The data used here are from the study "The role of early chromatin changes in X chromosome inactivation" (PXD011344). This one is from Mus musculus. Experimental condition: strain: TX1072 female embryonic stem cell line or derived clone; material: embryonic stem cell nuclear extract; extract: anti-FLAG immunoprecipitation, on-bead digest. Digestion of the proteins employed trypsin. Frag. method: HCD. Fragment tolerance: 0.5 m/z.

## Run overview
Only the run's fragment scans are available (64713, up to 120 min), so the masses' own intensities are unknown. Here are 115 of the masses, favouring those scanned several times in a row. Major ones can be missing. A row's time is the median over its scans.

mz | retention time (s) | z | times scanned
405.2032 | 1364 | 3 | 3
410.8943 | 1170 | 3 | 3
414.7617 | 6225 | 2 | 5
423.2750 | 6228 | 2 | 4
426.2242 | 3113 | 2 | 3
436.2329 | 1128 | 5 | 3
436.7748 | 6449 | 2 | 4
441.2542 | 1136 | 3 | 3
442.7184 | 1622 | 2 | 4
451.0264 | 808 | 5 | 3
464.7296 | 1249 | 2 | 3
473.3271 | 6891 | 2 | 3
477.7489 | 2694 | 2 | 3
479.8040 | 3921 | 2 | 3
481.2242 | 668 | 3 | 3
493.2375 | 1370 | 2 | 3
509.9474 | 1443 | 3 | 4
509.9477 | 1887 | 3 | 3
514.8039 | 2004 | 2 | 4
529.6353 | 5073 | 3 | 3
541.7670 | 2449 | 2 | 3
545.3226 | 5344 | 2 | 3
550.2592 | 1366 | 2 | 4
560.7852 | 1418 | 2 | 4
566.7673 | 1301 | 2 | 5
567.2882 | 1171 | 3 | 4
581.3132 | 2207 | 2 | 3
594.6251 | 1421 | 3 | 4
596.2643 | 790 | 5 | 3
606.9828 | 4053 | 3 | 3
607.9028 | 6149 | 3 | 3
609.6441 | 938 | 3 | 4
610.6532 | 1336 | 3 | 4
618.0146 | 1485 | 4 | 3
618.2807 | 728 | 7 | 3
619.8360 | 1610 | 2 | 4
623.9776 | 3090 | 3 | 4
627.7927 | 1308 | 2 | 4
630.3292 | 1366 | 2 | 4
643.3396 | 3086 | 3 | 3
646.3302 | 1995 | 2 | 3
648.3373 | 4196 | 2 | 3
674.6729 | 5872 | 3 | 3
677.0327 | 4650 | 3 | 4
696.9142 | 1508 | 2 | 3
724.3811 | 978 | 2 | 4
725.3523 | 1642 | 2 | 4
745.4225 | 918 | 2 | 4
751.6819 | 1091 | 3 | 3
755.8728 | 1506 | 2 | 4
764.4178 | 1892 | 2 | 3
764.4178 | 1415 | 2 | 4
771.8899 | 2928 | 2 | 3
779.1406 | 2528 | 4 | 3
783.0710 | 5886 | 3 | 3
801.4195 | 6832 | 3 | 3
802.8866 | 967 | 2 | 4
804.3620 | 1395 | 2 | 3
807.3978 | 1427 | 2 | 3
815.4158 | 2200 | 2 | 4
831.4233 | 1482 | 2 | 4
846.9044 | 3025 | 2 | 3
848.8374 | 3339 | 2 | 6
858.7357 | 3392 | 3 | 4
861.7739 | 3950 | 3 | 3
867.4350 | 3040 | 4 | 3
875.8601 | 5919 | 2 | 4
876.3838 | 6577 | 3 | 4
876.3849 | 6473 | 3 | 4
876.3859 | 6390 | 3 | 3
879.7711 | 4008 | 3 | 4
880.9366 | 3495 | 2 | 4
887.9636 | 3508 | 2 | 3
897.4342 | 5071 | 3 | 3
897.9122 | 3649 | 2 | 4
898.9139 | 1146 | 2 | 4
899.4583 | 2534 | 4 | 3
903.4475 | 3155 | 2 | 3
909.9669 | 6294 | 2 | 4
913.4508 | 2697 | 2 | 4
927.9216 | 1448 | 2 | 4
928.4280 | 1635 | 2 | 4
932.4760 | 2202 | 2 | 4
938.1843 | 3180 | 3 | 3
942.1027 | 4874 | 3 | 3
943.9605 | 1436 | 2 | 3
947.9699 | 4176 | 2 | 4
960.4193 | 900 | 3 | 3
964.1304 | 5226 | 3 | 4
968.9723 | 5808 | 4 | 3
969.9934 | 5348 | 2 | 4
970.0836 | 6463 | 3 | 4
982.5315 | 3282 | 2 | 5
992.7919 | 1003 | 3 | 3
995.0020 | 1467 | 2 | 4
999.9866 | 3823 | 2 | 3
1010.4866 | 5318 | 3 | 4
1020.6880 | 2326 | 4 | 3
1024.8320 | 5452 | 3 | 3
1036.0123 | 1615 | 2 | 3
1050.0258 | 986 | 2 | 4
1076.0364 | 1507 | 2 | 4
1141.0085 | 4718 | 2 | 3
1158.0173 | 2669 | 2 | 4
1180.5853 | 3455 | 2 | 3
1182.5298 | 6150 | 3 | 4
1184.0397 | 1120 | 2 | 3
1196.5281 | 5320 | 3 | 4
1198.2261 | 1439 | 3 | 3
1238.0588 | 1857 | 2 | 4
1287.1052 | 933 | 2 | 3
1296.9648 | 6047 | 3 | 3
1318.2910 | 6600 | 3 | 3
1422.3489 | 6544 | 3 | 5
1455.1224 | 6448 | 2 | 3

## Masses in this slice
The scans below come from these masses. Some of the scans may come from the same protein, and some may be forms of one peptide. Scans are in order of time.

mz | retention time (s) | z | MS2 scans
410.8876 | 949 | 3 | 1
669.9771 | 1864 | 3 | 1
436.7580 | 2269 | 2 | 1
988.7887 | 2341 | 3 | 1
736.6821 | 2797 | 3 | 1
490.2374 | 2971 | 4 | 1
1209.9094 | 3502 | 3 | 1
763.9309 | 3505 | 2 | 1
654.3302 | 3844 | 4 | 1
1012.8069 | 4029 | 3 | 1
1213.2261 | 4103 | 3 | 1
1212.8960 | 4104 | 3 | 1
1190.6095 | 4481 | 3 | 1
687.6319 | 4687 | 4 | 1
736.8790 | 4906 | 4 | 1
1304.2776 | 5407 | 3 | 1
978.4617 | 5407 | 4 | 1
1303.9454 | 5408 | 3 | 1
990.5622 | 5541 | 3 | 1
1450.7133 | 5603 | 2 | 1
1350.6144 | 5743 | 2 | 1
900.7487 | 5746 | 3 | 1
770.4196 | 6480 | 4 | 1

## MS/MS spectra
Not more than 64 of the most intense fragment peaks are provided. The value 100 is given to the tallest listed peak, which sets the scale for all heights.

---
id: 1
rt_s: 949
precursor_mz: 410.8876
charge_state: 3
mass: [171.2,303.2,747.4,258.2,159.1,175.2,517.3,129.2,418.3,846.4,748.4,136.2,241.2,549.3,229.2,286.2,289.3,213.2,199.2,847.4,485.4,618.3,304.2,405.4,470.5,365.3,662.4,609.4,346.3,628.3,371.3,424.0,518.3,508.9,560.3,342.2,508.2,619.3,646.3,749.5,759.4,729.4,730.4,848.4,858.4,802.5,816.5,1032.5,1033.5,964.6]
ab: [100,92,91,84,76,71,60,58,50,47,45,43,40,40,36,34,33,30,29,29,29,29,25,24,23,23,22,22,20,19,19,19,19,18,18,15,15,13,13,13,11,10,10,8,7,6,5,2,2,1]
Matches:
* VVWVEEADKR: 0.95
Fragment matches:
y1 +R: 175.2
y2 +K: 303.2
y3 +D: 418.3
y5 +EA: 618.3
y6 +E: 747.4
y7 +V: 846.4
y7++: 424.0
y8 +W: 1032.5
b2 +VV: 199.2
y2-NH3: 286.2
y6-H2O: 729.4
y6-H2O++: 365.3
a2: 171.2
W immonium: 159.1
y5 isotope: 619.3
y6 isotope: 748.4
y7 isotope: 847.4

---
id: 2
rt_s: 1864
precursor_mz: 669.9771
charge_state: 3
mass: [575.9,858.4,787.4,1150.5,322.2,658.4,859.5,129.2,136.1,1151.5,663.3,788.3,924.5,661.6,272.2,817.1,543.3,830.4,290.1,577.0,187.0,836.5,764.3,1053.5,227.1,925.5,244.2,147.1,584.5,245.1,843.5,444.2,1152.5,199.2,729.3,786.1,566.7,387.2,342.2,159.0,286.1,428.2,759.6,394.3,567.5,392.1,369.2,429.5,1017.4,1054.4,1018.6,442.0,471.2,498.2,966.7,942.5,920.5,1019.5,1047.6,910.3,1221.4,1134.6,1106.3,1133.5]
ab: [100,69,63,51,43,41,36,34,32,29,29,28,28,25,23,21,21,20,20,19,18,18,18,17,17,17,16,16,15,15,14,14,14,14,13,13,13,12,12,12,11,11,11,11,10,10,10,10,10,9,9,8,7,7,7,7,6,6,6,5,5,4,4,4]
Matches:
* RSSLVDEAPEDEEFEQK: 0.99
Fragment matches:
y1 +K: 147.1
y7: 924.5
y8 +E: 1053.5
y9 +P: 1150.5
y9++: 575.9
y10 +A: 1221.4
b2 +RS: 244.2
b4 +SL: 444.2
b5 +V: 543.3
b5++: 272.2
b6 +D: 658.4
b7 +E: 787.4
b7++: 394.3
b8 +A: 858.4
b13++: 729.3
y3-NH3: 387.2
y5-NH3: 663.3
y9-NH3: 1133.5
b2-NH3: 227.1
a1 or y1-H2O: 129.2
y14-H2O++ or a8: 830.4
b7 isotope: 788.3
b8 isotope: 859.5
y7 isotope: 925.5
y8 isotope: 1054.4
y9 isotope: 1151.5

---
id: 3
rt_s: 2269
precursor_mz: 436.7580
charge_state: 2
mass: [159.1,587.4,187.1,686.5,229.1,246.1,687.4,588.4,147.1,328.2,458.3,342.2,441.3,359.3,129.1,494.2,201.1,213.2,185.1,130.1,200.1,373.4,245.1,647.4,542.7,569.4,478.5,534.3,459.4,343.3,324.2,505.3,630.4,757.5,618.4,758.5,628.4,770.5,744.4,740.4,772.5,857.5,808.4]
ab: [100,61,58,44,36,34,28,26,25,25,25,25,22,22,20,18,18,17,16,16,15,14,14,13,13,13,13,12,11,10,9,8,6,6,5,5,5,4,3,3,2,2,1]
Matches:
* DAVEVLVK: 0.99
Fragment matches:
y1 +K: 147.1
y2 +V: 246.1
y3 +L: 359.3
y4 +V: 458.3
y5 +E: 587.4
y6 +V: 686.5
y7 +A: 757.5
b2 +DA: 187.1
y1-H2O: 129.1
y2-NH3: 229.1
y3-NH3: 342.2
y4-NH3: 441.3
y5-H2O: 569.4
y7-NH3: 740.4
a2: 159.1
y4 isotope: 459.4
y5 isotope: 588.4

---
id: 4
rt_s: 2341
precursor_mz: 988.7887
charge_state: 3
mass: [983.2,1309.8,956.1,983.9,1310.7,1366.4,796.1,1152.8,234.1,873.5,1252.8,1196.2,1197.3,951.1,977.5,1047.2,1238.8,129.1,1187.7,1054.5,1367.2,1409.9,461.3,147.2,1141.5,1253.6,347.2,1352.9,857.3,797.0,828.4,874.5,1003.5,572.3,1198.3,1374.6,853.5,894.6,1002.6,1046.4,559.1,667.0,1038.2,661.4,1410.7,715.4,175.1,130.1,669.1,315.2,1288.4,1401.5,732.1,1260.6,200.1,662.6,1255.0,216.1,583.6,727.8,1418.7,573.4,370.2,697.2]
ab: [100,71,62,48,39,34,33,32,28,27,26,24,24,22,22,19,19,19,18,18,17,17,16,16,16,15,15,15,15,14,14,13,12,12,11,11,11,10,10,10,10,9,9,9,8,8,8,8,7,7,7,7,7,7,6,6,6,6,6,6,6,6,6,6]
Matches:
* NVRSDVSDQEEDEESERCPVSINLSK: 0.99
Fragment matches:
y1 +K: 147.2
y2 +S: 234.1
y3 +L: 347.2
y4 +N: 461.3
y6 +SI: 661.4
y10++: 559.1
y12++ +SE: 667.0
y14++ +EE: 796.1
y15++ +D: 853.5
y22++: 1255.0
y25+++ +VRS: 951.1
b3 +NVR: 370.2
b5 +SD: 572.3
b8 +VSD: 873.5
b12: 1374.6
b17+++: 669.1
b18++ +C: 1054.5
b20++ +PV: 1152.8
b21++ +S: 1196.2
b22++ +I: 1252.8
b23++ +N: 1309.8
b24++ +L: 1366.4
b25++ +S: 1409.9
y1-H2O: 129.1
y2-H2O: 216.1
y18++ or b18-NH3++: 1046.4
b5 isotope: 573.4
b8 isotope: 874.5

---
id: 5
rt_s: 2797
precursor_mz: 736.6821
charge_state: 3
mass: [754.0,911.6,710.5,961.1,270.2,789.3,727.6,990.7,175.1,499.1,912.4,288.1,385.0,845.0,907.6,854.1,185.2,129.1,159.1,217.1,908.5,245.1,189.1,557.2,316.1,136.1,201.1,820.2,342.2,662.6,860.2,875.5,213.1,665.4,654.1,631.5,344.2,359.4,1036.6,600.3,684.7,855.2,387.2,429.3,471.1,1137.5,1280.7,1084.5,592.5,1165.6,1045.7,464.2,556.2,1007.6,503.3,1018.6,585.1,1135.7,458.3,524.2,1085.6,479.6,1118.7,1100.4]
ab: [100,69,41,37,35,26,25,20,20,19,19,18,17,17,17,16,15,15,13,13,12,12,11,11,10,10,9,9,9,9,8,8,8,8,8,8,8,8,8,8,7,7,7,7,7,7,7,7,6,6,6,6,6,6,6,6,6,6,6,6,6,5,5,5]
Matches:
* SSLVDEAPEDEEFEQKISR: 0.99
Fragment matches:
y4: 503.3
y7 +FEQ: 907.6
y8 +E: 1036.6
y9 +E: 1165.6
y10 +D: 1280.7
y12++ +PE: 754.0
y14++ +EA: 854.1
y15++ +D: 911.6
y16++ +V: 961.1
b3 +SSL: 288.1
b4 +V: 387.2
y2-NH3: 245.1
y8-H2O: 1018.6
b3-H2O: 270.2
y1 or b2: 175.1
y5++ or b6++: 316.1
b14++ or y13++: 789.3
y7 isotope: 908.5

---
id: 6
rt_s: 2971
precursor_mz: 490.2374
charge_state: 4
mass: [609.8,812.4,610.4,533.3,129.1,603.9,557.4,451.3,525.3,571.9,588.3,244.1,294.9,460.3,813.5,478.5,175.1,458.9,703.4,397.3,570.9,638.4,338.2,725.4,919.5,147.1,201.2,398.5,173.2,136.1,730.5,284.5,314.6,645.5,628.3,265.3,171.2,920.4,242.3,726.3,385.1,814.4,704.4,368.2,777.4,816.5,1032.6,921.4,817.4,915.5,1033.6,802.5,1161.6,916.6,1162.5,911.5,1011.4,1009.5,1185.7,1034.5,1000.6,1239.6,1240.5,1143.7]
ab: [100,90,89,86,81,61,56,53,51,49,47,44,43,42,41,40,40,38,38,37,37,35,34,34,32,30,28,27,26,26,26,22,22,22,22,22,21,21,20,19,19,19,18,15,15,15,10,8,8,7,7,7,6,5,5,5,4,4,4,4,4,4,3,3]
Matches:
* MDDHGLKEICLDHLYR: 0.99
Fragment matches:
y1 +R: 175.1
y2 +Y: 338.2
y3 +L: 451.3
y4 +H: 588.3
y4++: 294.9
y5 +D: 703.4
y6 +L: 816.5
y7 +C: 919.5
y7++: 460.3
y8 +I: 1032.6
y9 +E: 1161.6
y10++ +K: 645.5
y12++ +GL: 730.5
y13+++ +H: 533.3
y15+++ +DD: 609.8
b10++: 571.9
b11++ +L: 628.3
y9-H2O: 1143.7
Y immonium: 136.1
y5 isotope: 704.4
y6 isotope: 817.4
y7 isotope: 920.4
y8 isotope: 1033.6
y9 isotope: 1162.5

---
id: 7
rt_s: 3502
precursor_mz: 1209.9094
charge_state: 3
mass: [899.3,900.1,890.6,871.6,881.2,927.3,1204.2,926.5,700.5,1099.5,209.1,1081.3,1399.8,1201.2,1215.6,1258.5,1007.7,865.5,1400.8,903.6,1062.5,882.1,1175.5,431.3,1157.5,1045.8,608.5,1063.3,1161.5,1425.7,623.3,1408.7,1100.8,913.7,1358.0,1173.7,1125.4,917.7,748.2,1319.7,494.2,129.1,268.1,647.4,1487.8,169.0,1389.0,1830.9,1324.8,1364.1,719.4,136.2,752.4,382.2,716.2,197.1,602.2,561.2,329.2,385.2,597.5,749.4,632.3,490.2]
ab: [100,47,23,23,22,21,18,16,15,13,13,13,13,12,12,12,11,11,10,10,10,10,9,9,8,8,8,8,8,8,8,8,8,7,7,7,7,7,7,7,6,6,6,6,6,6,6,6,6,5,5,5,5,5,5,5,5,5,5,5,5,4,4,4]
Matches:
* APVYSFFTGEGTGKENEAQQSPSPNTALSAAQSQK: 0.90
Fragment matches:
y4: 490.2
y6 +AA: 632.3
y7 +S: 719.4
y9 +AL: 903.6
y12 +PNT: 1215.6
y12++: 608.5
y14 +PS: 1399.8
y14++: 700.5
y22++: 1157.5
y28++: 1408.7
b2 +AP: 169.0
b3 +V: 268.1
b4 +Y: 431.3
b10: 1099.5
b19++: 1007.7
b6-H2O: 647.4
b14-NH3: 1425.7
b20-H2O++: 1062.5
y26-H2O+++ or y26-NH3+++: 881.2
b17-H2O++ or y18-NH3++: 899.3
parent-H2O+++: 1204.2
Y immonium: 136.2
y14 isotope: 1400.8

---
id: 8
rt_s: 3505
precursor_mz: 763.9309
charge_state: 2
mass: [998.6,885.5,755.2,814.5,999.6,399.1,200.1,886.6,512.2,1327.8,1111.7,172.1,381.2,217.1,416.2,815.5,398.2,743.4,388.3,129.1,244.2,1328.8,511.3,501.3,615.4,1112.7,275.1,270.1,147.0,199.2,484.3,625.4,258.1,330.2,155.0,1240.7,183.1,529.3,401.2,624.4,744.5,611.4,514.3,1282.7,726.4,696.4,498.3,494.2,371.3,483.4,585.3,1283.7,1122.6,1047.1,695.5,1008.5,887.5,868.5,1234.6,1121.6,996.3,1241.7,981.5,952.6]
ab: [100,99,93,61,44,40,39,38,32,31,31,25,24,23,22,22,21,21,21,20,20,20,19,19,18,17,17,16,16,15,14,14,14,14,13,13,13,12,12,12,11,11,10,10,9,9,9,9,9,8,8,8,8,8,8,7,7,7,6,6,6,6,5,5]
Matches:
* QASEILAAQNLLQK: 0.99
Fragment matches:
y1 +K: 147.0
y2 +Q: 275.1
y3 +L: 388.3
y4 +L: 501.3
y5 +N: 615.4
y6 +Q: 743.4
y7 +A: 814.5
y8 +A: 885.5
y9 +L: 998.6
y10 +I: 1111.7
y11 +E: 1240.7
y12 +S: 1327.8
b2 +QA: 200.1
b4 +SE: 416.2
b5 +I: 529.3
y1-H2O: 129.1
y2-NH3: 258.1
y3-NH3: 371.3
y4-H2O: 483.4
y4-NH3: 484.3
y6-NH3: 726.4
y8-NH3: 868.5
y9-NH3: 981.5
b2-NH3: 183.1
b3-NH3: 270.1
b4-H2O: 398.2
b4-NH3: 399.1
b5-H2O: 511.3
b5-NH3: 512.2
b6-H2O: 624.4
b6-NH3: 625.4
b7-H2O: 695.5
b7-NH3: 696.4
b10-H2O: 1008.5
b11-H2O: 1121.6
b11-NH3: 1122.6
b12-H2O: 1234.6
a2: 172.1
parent-H2O++: 755.2
y6 isotope: 744.5
y7 isotope: 815.5
y8 isotope: 886.6
y9 isotope: 999.6
y10 isotope: 1112.7
y11 isotope: 1241.7
y12 isotope: 1328.8

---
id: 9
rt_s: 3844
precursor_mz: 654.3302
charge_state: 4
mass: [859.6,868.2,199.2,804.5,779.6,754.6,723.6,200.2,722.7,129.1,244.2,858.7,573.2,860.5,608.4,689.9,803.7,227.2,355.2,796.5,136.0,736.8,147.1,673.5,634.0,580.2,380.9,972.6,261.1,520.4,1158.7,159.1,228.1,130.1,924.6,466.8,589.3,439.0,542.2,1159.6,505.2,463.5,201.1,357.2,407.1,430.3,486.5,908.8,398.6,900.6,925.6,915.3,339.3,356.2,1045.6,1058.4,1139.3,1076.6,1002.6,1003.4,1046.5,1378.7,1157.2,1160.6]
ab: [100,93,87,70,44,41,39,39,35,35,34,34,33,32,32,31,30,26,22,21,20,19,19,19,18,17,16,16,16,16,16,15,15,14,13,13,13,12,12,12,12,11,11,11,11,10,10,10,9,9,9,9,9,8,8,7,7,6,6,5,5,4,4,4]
Matches:
* NIHDQSM[Oxidation]TNINDGLLKGIEMLNK: 0.98
Fragment matches:
y1 +K: 147.1
y2 +N: 261.1
y4 +ML: 505.2
y7 +GIE: 804.5
y8++ +K: 466.8
y9 +L: 1045.6
y10 +L: 1158.7
y13++ +NDG: 722.7
y14++ +I: 779.6
y21+++: 796.5
y1-H2O: 129.1
y3-NH3: 357.2
b11-H2O++: 634.0
y14+++ or b9-H2O++: 520.4
y10++ or a5: 580.2
y11++ or b5: 608.4
y10 isotope: 1159.6

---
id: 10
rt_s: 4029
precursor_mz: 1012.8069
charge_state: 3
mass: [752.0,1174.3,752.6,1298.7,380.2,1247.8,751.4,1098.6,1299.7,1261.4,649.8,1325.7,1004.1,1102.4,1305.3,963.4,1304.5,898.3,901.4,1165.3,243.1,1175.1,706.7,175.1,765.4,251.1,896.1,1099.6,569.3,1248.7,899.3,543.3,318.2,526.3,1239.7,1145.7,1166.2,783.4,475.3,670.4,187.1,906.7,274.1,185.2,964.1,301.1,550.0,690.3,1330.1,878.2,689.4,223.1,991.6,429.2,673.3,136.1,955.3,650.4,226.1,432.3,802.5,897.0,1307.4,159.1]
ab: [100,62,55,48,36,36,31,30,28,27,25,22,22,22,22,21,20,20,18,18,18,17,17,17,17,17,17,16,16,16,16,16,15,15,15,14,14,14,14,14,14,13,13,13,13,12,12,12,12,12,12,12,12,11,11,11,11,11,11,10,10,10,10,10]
Matches:
* DANQNFGSNYNSGQTLNLSLDLTHNNGK: 0.99
Fragment matches:
y3 +NGK: 318.2
y4 +N: 432.3
y5 +H: 569.3
y6 +T: 670.4
y7 +L: 783.4
y8 +D: 898.3
y10 +SL: 1098.6
y10++: 550.0
y12 +NL: 1325.7
y17++: 906.7
y18++ +N: 963.4
y20++ +NY: 1102.4
y21++ +S: 1145.7
y22++ +G: 1174.3
y23++ +F: 1247.8
y24++ +N: 1304.5
b2 +DA: 187.1
b3 +N: 301.1
b4 +Q: 429.2
b5 +N: 543.3
b6 +F: 690.3
y7-H2O: 765.4
b5-NH3: 526.3
b6-NH3: 673.3
a2: 159.1
Y immonium: 136.1
y10 isotope: 1099.6

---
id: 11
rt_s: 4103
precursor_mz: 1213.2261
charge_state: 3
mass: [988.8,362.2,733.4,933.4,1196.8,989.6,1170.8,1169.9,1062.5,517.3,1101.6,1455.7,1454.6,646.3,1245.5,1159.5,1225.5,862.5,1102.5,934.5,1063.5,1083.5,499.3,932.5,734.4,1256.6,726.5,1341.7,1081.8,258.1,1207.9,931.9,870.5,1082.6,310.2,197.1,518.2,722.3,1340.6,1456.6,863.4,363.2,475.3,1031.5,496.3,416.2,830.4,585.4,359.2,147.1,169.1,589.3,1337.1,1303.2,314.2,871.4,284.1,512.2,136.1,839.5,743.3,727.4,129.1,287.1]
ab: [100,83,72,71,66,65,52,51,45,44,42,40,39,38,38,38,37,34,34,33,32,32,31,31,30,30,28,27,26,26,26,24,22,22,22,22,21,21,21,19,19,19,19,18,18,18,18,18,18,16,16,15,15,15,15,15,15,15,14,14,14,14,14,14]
Matches:
* SAQETPESSLAGSPDTESPVLVNDYEAESGNISQK at M+1: 0.65
* SAQETPESSLAGSPDTESPVLVN[Deamidated]DYEAESGNISQK: 0.15
Either deamidation, or the instrument picked a heavier isotope.
Fragment matches for the leading candidate:
y1 +K: 147.1
y3 +SQ: 362.2
y4 +I: 475.3
y5 +N: 589.3
y6 +G: 646.3
y7 +S: 733.4
y8 +E: 862.5
y9 +A: 933.4
y10 +E: 1062.5
y11 +Y: 1225.5
y12 +D: 1340.6
y13 +N: 1454.6
y17++: 931.9
y22++: 1196.8
b3 +SAQ: 287.1
b4 +E: 416.2
b5 +T: 517.3
b7 +PE: 743.3
b8 +S: 830.4
b11 +SLA: 1101.6
b13 +GS: 1245.5
y1-H2O: 129.1
y2-NH3: 258.1
b11-H2O or b22-H2O++: 1083.5
Y immonium: 136.1
y3 isotope: 363.2
y7 isotope: 734.4
y8 isotope: 863.4
y9 isotope: 934.5
y10 isotope: 1063.5
b11 isotope: 1102.5
y13 isotope: 1455.7

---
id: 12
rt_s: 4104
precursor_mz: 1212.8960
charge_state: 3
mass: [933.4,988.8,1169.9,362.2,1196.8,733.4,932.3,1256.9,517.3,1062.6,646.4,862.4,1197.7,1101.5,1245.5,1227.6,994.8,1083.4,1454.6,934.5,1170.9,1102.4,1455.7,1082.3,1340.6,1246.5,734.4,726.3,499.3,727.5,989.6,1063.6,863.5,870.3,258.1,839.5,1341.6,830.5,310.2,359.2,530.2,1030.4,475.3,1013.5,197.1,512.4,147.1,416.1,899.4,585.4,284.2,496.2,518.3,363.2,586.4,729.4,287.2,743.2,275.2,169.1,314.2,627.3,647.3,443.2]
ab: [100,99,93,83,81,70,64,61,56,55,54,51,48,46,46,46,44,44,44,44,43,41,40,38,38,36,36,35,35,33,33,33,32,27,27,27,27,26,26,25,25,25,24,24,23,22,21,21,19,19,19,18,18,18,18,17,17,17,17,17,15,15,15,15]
Matches:
* SAQETPESSLAGSPDTESPVLVNDYEAESGNISQK: 0.99
Fragment matches:
y1 +K: 147.1
y2 +Q: 275.2
y3 +S: 362.2
y4 +I: 475.3
y6 +GN: 646.4
y7 +S: 733.4
y8 +E: 862.4
y9 +A: 933.4
y10 +E: 1062.6
y12 +DY: 1340.6
y13 +N: 1454.6
y17++: 932.3
y22++: 1196.8
b3 +SAQ: 287.2
b4 +E: 416.1
b5 +T: 517.3
b7 +PE: 743.2
b8 +S: 830.5
b10 +SL: 1030.4
b11 +A: 1101.5
b13 +GS: 1245.5
b15++ +PD: 729.4
y2-NH3: 258.1
b9-H2O: 899.4
b10-NH3: 1013.5
b11-H2O or b22-H2O++: 1083.4
y3 isotope: 363.2
b5 isotope: 518.3
y6 isotope: 647.3
y7 isotope: 734.4
y8 isotope: 863.5
y9 isotope: 934.5
y10 isotope: 1063.6
b11 isotope: 1102.4
b13 isotope: 1246.5
y12 isotope: 1341.6
y13 isotope: 1455.7

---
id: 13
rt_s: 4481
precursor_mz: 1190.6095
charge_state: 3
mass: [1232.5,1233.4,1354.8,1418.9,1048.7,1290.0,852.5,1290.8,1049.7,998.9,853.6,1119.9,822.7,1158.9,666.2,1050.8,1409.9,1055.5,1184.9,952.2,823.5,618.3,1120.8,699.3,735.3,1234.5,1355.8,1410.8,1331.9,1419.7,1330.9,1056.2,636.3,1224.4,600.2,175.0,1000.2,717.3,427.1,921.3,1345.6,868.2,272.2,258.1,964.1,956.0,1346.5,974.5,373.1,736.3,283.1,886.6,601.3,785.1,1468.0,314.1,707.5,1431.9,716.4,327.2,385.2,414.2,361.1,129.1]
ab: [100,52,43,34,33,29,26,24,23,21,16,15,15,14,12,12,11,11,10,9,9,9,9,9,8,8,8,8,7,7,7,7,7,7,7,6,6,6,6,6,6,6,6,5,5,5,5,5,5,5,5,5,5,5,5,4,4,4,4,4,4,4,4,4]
Matches:
* SSTSSGEVQEDPQELRPVPDTPGQPVPAVSLLPR: 0.90
Fragment matches:
y2 +PR: 272.2
y3 +L: 385.2
y8: 852.5
y10 +PV: 1048.7
y13 +PGQ: 1330.9
y14 +T: 1431.9
y14++: 716.4
y16++ +PD: 822.7
y19++ +RPV: 998.9
y20++ +L: 1055.5
y21++ +E: 1119.9
y23++ +PQ: 1232.5
y24++ +D: 1290.0
y27++ +VQE: 1468.0
b7: 636.3
b8 +V: 735.3
b18++: 964.1
b3-H2O: 258.1
b7-H2O: 618.3
b8-H2O: 717.3
b10-H2O: 974.5
y13++ or y19+++: 666.2
parent-H2O+++: 1184.9
b8 isotope: 736.3
y8 isotope: 853.6
y10 isotope: 1049.7
y13 isotope: 1331.9

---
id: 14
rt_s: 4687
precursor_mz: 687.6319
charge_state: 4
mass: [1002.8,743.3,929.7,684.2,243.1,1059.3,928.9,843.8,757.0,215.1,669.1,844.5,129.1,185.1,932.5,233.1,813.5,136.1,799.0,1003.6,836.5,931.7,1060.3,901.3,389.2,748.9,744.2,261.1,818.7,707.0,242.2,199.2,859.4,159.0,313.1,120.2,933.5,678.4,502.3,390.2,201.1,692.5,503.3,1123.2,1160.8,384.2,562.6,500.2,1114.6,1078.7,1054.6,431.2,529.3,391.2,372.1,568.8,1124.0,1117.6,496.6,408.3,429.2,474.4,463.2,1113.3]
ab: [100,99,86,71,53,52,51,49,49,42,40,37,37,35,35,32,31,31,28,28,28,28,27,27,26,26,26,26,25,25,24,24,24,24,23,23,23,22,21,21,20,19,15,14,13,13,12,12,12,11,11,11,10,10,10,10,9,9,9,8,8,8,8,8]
Matches:
* LEFLQLFGLTTQQQKEELVAQKR: 0.99
Fragment matches:
y3 +QKR: 431.2
y4 +A: 502.3
y12++: 743.3
y16++: 928.9
y17++ +F: 1002.8
y17+++: 669.1
y18++ +L: 1059.3
y19++ +Q: 1123.2
b2 +LE: 243.1
a2: 215.1
y14++ or y7: 843.8
F immonium: 120.2

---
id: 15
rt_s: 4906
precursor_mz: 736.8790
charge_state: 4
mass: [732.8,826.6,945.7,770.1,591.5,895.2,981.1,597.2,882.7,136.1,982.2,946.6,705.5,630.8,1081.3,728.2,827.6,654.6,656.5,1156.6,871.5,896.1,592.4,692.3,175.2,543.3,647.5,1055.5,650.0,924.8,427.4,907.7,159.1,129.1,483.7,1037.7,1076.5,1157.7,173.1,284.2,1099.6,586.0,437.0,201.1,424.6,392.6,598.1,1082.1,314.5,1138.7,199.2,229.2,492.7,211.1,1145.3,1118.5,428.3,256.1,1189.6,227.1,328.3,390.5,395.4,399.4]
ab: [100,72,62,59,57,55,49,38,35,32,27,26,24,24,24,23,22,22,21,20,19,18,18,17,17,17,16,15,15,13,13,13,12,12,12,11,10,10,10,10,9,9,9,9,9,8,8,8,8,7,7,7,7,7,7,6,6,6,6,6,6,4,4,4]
Matches:
* ARDSLIQSLATHLELDGFERGPFSER: 0.99
Fragment matches:
y1 +R: 175.2
y6: 692.3
y10++: 591.5
y12++ +LD: 705.5
y13++ +E: 770.1
y14++ +L: 826.6
y15++ +H: 895.2
y15+++: 597.2
y16++ +T: 945.7
y16+++: 630.8
y17++ +A: 981.1
y17+++: 654.6
y18++ +L: 1037.7
y19++ +S: 1081.3
y20++ +Q: 1145.3
b5: 543.3
b6 +I: 656.5
b8 +QS: 871.5
b9++ +L: 492.7
b10 +A: 1055.5
b11 +T: 1156.6
b12++ +H: 647.5
b16++: 882.7
b2-NH3: 211.1
b11-H2O: 1138.7
b11 isotope: 1157.7

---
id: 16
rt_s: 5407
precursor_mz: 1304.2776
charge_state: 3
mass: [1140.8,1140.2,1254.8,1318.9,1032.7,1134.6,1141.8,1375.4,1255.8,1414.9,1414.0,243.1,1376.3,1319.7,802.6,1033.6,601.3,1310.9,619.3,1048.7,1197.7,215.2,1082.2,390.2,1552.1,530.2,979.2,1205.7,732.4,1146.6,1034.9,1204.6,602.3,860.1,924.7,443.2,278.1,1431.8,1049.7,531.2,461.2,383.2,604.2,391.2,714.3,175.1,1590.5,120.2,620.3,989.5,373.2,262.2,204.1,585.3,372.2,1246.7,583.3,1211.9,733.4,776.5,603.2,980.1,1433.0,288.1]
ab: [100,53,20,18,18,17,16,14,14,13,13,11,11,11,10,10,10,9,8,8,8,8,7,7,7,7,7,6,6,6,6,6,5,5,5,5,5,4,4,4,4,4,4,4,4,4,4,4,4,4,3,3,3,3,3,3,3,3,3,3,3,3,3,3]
Matches:
* ELFASALSNDLLQNCQ[Deamidated]VSEEDGRGEPAMESSQIVSR: 0.20
* ELFASALSNDLLQNCQVSEEDGRGEPAMESSQIVSR at M+1: 0.15
* ELFASALSNDLLQ[Deamidated]NCQVSEEDGRGEPAMESSQIVSR: 0.10
* ELFASALSNDLLQN[Deamidated]CQVSEEDGRGEPAMESSQIVSR: 0.10
Fragment matches for the leading candidate:
y1 +R: 175.1
y2 +S: 262.2
y7: 776.5
y11: 1204.6
y15++: 802.6
y16++ +D: 860.1
y20++: 1082.2
y21++ +Q[Deamidated]: 1146.6
y22++ +C: 1197.7
y23++ +N: 1254.8
y24++ +Q: 1318.9
y25++ +L: 1375.4
y29++: 1590.5
b2 +EL: 243.1
b3 +F: 390.2
b4 +A: 461.2
b6 +SA: 619.3
b7 +L: 732.4
b10 +SND: 1048.7
y5-NH3: 585.3
b3-H2O: 372.2
b4-H2O: 443.2
b5-H2O: 530.2
b6-H2O: 601.3
b7-H2O: 714.3
a2: 215.2
y19++ or b19++: 1032.7
F immonium: 120.2
b6 isotope: 620.3
b7 isotope: 733.4
b10 isotope: 1049.7

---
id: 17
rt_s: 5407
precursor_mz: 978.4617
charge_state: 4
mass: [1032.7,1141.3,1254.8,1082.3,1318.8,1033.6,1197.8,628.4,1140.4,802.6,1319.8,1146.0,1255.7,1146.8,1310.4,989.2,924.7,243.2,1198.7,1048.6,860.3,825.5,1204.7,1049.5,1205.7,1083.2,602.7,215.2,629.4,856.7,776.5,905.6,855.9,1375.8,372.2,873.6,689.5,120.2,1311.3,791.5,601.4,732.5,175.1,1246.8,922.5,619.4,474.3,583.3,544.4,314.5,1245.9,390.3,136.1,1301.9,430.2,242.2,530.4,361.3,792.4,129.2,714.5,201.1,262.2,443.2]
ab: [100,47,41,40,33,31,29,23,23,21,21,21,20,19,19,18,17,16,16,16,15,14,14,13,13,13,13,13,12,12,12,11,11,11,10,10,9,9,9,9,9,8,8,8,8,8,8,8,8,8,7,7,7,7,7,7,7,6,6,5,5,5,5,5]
Matches:
* ELFASALSNDLLQNCQVSEEDGRGEPAMESSQIVSR at M+1: 0.90
Fragment matches:
y1 +R: 175.1
y2 +S: 262.2
y3 +V: 361.3
y4 +I: 474.3
y6 +SQ: 689.5
y7 +S: 776.5
y8 +E: 905.6
y11 +PAM: 1204.7
y15++: 802.6
y17++ +ED: 924.7
y18++ +E: 989.2
y19++ +S: 1032.7
y20++ +V: 1082.3
y21++ +Q: 1146.0
y22++ +C: 1197.8
y23++ +N: 1254.8
y24++ +Q: 1318.8
b2 +EL: 243.2
b3 +F: 390.3
b6 +ASA: 619.4
b7 +L: 732.5
b10 +SND: 1048.6
b3-H2O: 372.2
b4-H2O: 443.2
b5-H2O: 530.4
b6-H2O: 601.4
b7-H2O: 714.5
a2: 215.2
a8: 791.5
F immonium: 120.2
b10 isotope: 1049.5
y11 isotope: 1205.7

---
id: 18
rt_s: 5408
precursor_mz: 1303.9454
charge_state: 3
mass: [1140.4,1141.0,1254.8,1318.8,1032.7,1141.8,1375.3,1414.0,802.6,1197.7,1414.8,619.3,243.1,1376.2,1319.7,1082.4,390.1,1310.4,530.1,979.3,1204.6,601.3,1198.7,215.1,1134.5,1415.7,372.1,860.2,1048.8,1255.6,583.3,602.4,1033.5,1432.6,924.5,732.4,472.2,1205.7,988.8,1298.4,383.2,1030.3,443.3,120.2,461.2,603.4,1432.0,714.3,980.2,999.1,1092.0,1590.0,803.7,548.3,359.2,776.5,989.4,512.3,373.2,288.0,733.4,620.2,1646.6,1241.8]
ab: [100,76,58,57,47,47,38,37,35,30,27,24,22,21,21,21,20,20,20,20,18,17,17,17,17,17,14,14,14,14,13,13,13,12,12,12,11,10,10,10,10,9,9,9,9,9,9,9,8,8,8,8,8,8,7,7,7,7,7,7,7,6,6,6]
Matches:
* ELFASALSNDLLQNCQVSEEDGRGEPAMESSQIVSR: 0.99
Fragment matches:
y7: 776.5
y11: 1204.6
y15++: 802.6
y16++ +D: 860.2
y18++ +EE: 988.8
y19++ +S: 1032.7
y20++ +V: 1082.4
y22++ +CQ: 1197.7
y23++ +N: 1254.8
y24++ +Q: 1318.8
y25++ +L: 1375.3
y26++ +L: 1432.0
y29++ +SND: 1590.0
b2 +EL: 243.1
b3 +F: 390.1
b4 +A: 461.2
b5 +S: 548.3
b6 +A: 619.3
b7 +L: 732.4
b3-H2O: 372.1
b4-H2O: 443.3
b5-H2O: 530.1
b6-H2O: 601.3
b7-H2O: 714.3
a2: 215.1
F immonium: 120.2
b6 isotope: 620.2
b7 isotope: 733.4
y11 isotope: 1205.7

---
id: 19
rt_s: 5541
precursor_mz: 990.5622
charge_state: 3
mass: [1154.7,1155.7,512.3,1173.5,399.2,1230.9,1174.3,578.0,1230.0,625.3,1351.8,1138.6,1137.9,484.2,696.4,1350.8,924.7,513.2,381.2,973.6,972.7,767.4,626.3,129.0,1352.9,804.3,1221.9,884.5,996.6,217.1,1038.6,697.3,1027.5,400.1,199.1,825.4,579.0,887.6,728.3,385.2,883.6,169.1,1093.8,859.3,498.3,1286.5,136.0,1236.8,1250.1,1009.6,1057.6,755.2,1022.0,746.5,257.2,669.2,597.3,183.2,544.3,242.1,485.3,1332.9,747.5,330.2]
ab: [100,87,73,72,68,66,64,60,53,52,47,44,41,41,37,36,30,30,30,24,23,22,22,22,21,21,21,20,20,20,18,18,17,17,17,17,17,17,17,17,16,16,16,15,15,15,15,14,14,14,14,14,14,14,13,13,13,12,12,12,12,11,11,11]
Matches:
* [Gln->pyro-Glu]-QASEILAAQNLLQKQPVPLEQVEALKK: 0.99
Fragment matches:
y9: 1057.6
y10 +P: 1154.7
y10++: 578.0
y12 +PV: 1350.8
y14++ +KQ: 804.3
y16++ +LQ: 924.7
y18++ +NL: 1038.6
y20++ +AQ: 1137.9
y21++ +A: 1173.5
y22++ +L: 1230.0
y23++ +I: 1286.5
b2 +[Gln->pyro-Glu]-QA: 183.2
b4 +SE: 399.2
b5 +I: 512.3
b6 +L: 625.3
b7 +A: 696.4
b8 +A: 767.4
b10 +QN: 1009.6
b14++: 746.5
y2-H2O: 257.2
y11-NH3: 1236.8
y12-H2O: 1332.9
b4-H2O: 381.2
a3: 242.1
a5: 484.2
a6: 597.3
b16++ or y15-H2O++: 859.3
b4 isotope: 400.1
b5 isotope: 513.2
b6 isotope: 626.3
b7 isotope: 697.3
y10 isotope: 1155.7

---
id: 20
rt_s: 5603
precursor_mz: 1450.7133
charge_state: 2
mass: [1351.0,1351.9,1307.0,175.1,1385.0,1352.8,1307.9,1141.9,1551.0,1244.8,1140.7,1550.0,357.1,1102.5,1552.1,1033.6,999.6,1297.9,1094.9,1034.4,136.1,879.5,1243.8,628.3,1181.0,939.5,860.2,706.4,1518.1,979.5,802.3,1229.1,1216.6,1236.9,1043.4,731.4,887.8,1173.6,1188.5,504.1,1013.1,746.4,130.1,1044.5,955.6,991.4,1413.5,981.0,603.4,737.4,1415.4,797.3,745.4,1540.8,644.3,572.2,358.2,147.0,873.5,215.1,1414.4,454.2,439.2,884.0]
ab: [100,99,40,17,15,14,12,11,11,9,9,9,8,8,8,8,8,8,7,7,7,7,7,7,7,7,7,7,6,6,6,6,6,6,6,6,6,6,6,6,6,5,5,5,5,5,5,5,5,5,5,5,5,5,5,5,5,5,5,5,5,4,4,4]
Matches: none found

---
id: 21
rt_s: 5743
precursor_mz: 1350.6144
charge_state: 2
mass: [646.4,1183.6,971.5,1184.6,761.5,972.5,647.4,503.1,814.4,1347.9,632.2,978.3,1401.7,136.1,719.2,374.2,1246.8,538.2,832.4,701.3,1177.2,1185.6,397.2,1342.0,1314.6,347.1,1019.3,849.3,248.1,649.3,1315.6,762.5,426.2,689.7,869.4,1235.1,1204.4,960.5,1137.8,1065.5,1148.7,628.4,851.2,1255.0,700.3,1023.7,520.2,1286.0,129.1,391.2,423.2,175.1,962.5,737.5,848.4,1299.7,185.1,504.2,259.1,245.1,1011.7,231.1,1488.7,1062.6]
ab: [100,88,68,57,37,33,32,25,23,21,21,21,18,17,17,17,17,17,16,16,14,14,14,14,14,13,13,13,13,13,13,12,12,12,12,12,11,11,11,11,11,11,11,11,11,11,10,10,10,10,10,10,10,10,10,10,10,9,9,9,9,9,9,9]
Matches:
* QFDEESLESFSSMPDPIDPTTVTK: 0.99
Fragment matches:
y3 +VTK: 347.1
y6 +PTT: 646.4
y7 +D: 761.5
y9 +PI: 971.5
y11 +PD: 1183.6
y12 +M: 1314.6
y13 +S: 1401.7
y13++: 701.3
y14 +S: 1488.7
b3 +QFD: 391.2
b4 +E: 520.2
b5 +E: 649.3
b7 +SL: 849.3
b9 +ES: 1065.5
b11 +FS: 1299.7
y1-H2O: 129.1
y6-H2O: 628.4
b2-NH3: 259.1
b3-NH3: 374.2
b4-NH3: 503.1
b5-NH3: 632.2
b6-NH3: 719.2
b7-NH3: 832.4
y2 or a2: 248.1
b4-NH3 isotope: 504.2
y6 isotope: 647.4
y7 isotope: 762.5
y9 isotope: 972.5
y11 isotope: 1184.6
y12 isotope: 1315.6

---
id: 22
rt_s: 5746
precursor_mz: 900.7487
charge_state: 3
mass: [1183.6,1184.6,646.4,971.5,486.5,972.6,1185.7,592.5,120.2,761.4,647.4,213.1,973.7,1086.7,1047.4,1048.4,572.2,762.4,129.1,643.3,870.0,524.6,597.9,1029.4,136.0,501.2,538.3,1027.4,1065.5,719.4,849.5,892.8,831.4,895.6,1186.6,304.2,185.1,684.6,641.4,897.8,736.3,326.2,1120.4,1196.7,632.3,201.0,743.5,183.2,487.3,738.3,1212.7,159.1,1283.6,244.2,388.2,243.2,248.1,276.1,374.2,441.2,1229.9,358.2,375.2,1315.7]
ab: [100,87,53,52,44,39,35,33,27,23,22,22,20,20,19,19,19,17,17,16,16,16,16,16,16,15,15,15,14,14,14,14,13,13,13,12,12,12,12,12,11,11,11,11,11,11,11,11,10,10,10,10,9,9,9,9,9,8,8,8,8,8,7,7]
The same neutral mass as scan 21, at another charge and at about the same time. Recurring here: scan 21's b9, y6, y7, y9 and y11.
Matches:
* QFDEESLESFSSMPDPIDPTTVTK: 0.90
Fragment matches:
y2 +TK: 248.1
y6: 646.4
y7 +D: 761.4
y9 +PI: 971.5
y9++: 486.5
y10 +D: 1086.7
y11 +P: 1183.6
y11++: 592.5
b2 +QF: 276.1
b6: 736.3
b9 +LES: 1065.5
y1-H2O: 129.1
b3-NH3: 374.2
b5-NH3: 632.3
b9-H2O: 1047.4
y6 isotope: 647.4
y9 isotope: 972.6
y11 isotope: 1184.6

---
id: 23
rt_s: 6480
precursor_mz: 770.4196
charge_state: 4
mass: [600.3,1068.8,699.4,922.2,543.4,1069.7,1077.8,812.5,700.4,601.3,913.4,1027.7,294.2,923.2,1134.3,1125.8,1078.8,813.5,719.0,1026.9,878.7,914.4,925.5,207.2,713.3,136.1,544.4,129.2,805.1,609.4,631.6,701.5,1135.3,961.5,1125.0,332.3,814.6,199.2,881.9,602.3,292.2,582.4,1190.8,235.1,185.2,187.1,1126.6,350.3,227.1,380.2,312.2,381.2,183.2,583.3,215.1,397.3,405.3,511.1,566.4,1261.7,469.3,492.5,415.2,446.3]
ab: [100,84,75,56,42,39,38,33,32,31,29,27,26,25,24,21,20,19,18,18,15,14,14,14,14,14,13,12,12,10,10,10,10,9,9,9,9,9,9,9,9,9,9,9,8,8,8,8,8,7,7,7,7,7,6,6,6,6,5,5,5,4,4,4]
Matches:
* SFGIEDKDKQIISFFSPLTILVGPNGAGK: 0.99
Fragment matches:
y4: 332.3
y5 +N: 446.3
y6 +P: 543.4
y7 +G: 600.3
y8 +V: 699.4
y8++: 350.3
y9 +L: 812.5
y10 +I: 925.5
b2 +SF: 235.1
b3 +G: 292.2
b4 +I: 405.3
b9++: 511.1
b11 +QI: 1261.7
b11++: 631.6
b14++ +ISF: 805.1
b16++ +FS: 922.2
b19++ +PLT: 1077.8
b19+++: 719.0
b20++ +I: 1134.3
b21++ +L: 1190.8
y1-H2O: 129.2
y2-NH3: 187.1
y7-H2O: 582.4
b17-H2O++: 961.5
b19-H2O++: 1068.8
a2: 207.2
b15++ or b24+++: 878.7
y6 isotope: 544.4
y7 isotope: 601.3
y8 isotope: 700.4
y9 isotope: 813.5

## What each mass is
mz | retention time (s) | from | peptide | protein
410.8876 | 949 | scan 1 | VVWVEEADKR | D1Pas1
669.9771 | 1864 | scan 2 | RSSLVDEAPEDEEFEQK | Pcm1
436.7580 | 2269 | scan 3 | DAVEVLVK | Uaca
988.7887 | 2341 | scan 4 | NVRSDVSDQEEDEESERCPVSINLSK | Pcm1
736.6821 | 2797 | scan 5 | SSLVDEAPEDEEFEQKISR | Pcm1
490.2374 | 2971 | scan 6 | MDDHGLKEICLDHLYR | Zc3hav1
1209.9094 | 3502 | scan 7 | APVYSFFTGEGTGKENEAQQSPSPNTALSAAQSQK | Znf106
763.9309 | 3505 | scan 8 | QASEILAAQNLLQK | Uaca
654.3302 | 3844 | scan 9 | NIHDQSM[Oxidation]TNINDGLLKGIEMLNK | Itih3
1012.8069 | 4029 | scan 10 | DANQNFGSNYNSGQTLNLSLDLTHNNGK | Arhgap12
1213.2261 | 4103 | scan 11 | SAQETPESSLAGSPDTESPVLVNDYEAESGNISQK at M+1 (uncertain) | Pcm1
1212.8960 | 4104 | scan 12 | SAQETPESSLAGSPDTESPVLVNDYEAESGNISQK | Pcm1
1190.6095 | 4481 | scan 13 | SSTSSGEVQEDPQELRPVPDTPGQPVPAVSLLPR | Nuak2
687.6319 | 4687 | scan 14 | LEFLQLFGLTTQQQKEELVAQKR | Gse1
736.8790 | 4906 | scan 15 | ARDSLIQSLATHLELDGFERGPFSER | Rad50
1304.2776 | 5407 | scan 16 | ELFASALSNDLLQNCQ[Deamidated]VSEEDGRGEPAMESSQIVSR (only a guess) | Pcm1, if the peptide is right
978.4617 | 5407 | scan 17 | ELFASALSNDLLQNCQVSEEDGRGEPAMESSQIVSR at M+1 | Pcm1
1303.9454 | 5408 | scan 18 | ELFASALSNDLLQNCQVSEEDGRGEPAMESSQIVSR | Pcm1
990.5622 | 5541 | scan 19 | [Gln->pyro-Glu]-QASEILAAQNLLQKQPVPLEQVEALKK | Uaca
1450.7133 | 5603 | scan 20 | not assigned | -
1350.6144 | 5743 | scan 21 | QFDEESLESFSSMPDPIDPTTVTK | Pcm1
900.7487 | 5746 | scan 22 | QFDEESLESFSSMPDPIDPTTVTK | Pcm1
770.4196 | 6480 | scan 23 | SFGIEDKDKQIISFFSPLTILVGPNGAGK | Rad50

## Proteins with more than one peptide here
- Scans 2, 4, 5, 11, 12, 17, 18, 21 and 22: 6 peptides of Pericentriolar material 1 protein (Pcm1, Q9R0L6). These scans cover residues 173-208, 643-662, 1249-1272, 1763-1788 and 1924-1958 of its 2025 residues. Scan 16 may belong here too.
- Scans 3, 8 and 19: 3 peptides of Uveal autoantigen with coiled-coil domains and ankyrin repeats (Uaca, Q8CGB3). These scans cover residues 216-223 and 1098-1124 of its 1411 residues.
- Scans 15 and 23: 2 peptides of DNA repair protein RAD50 (Rad50, P70388). These scans cover residues 14-42 and 366-391 of its 1312 residues.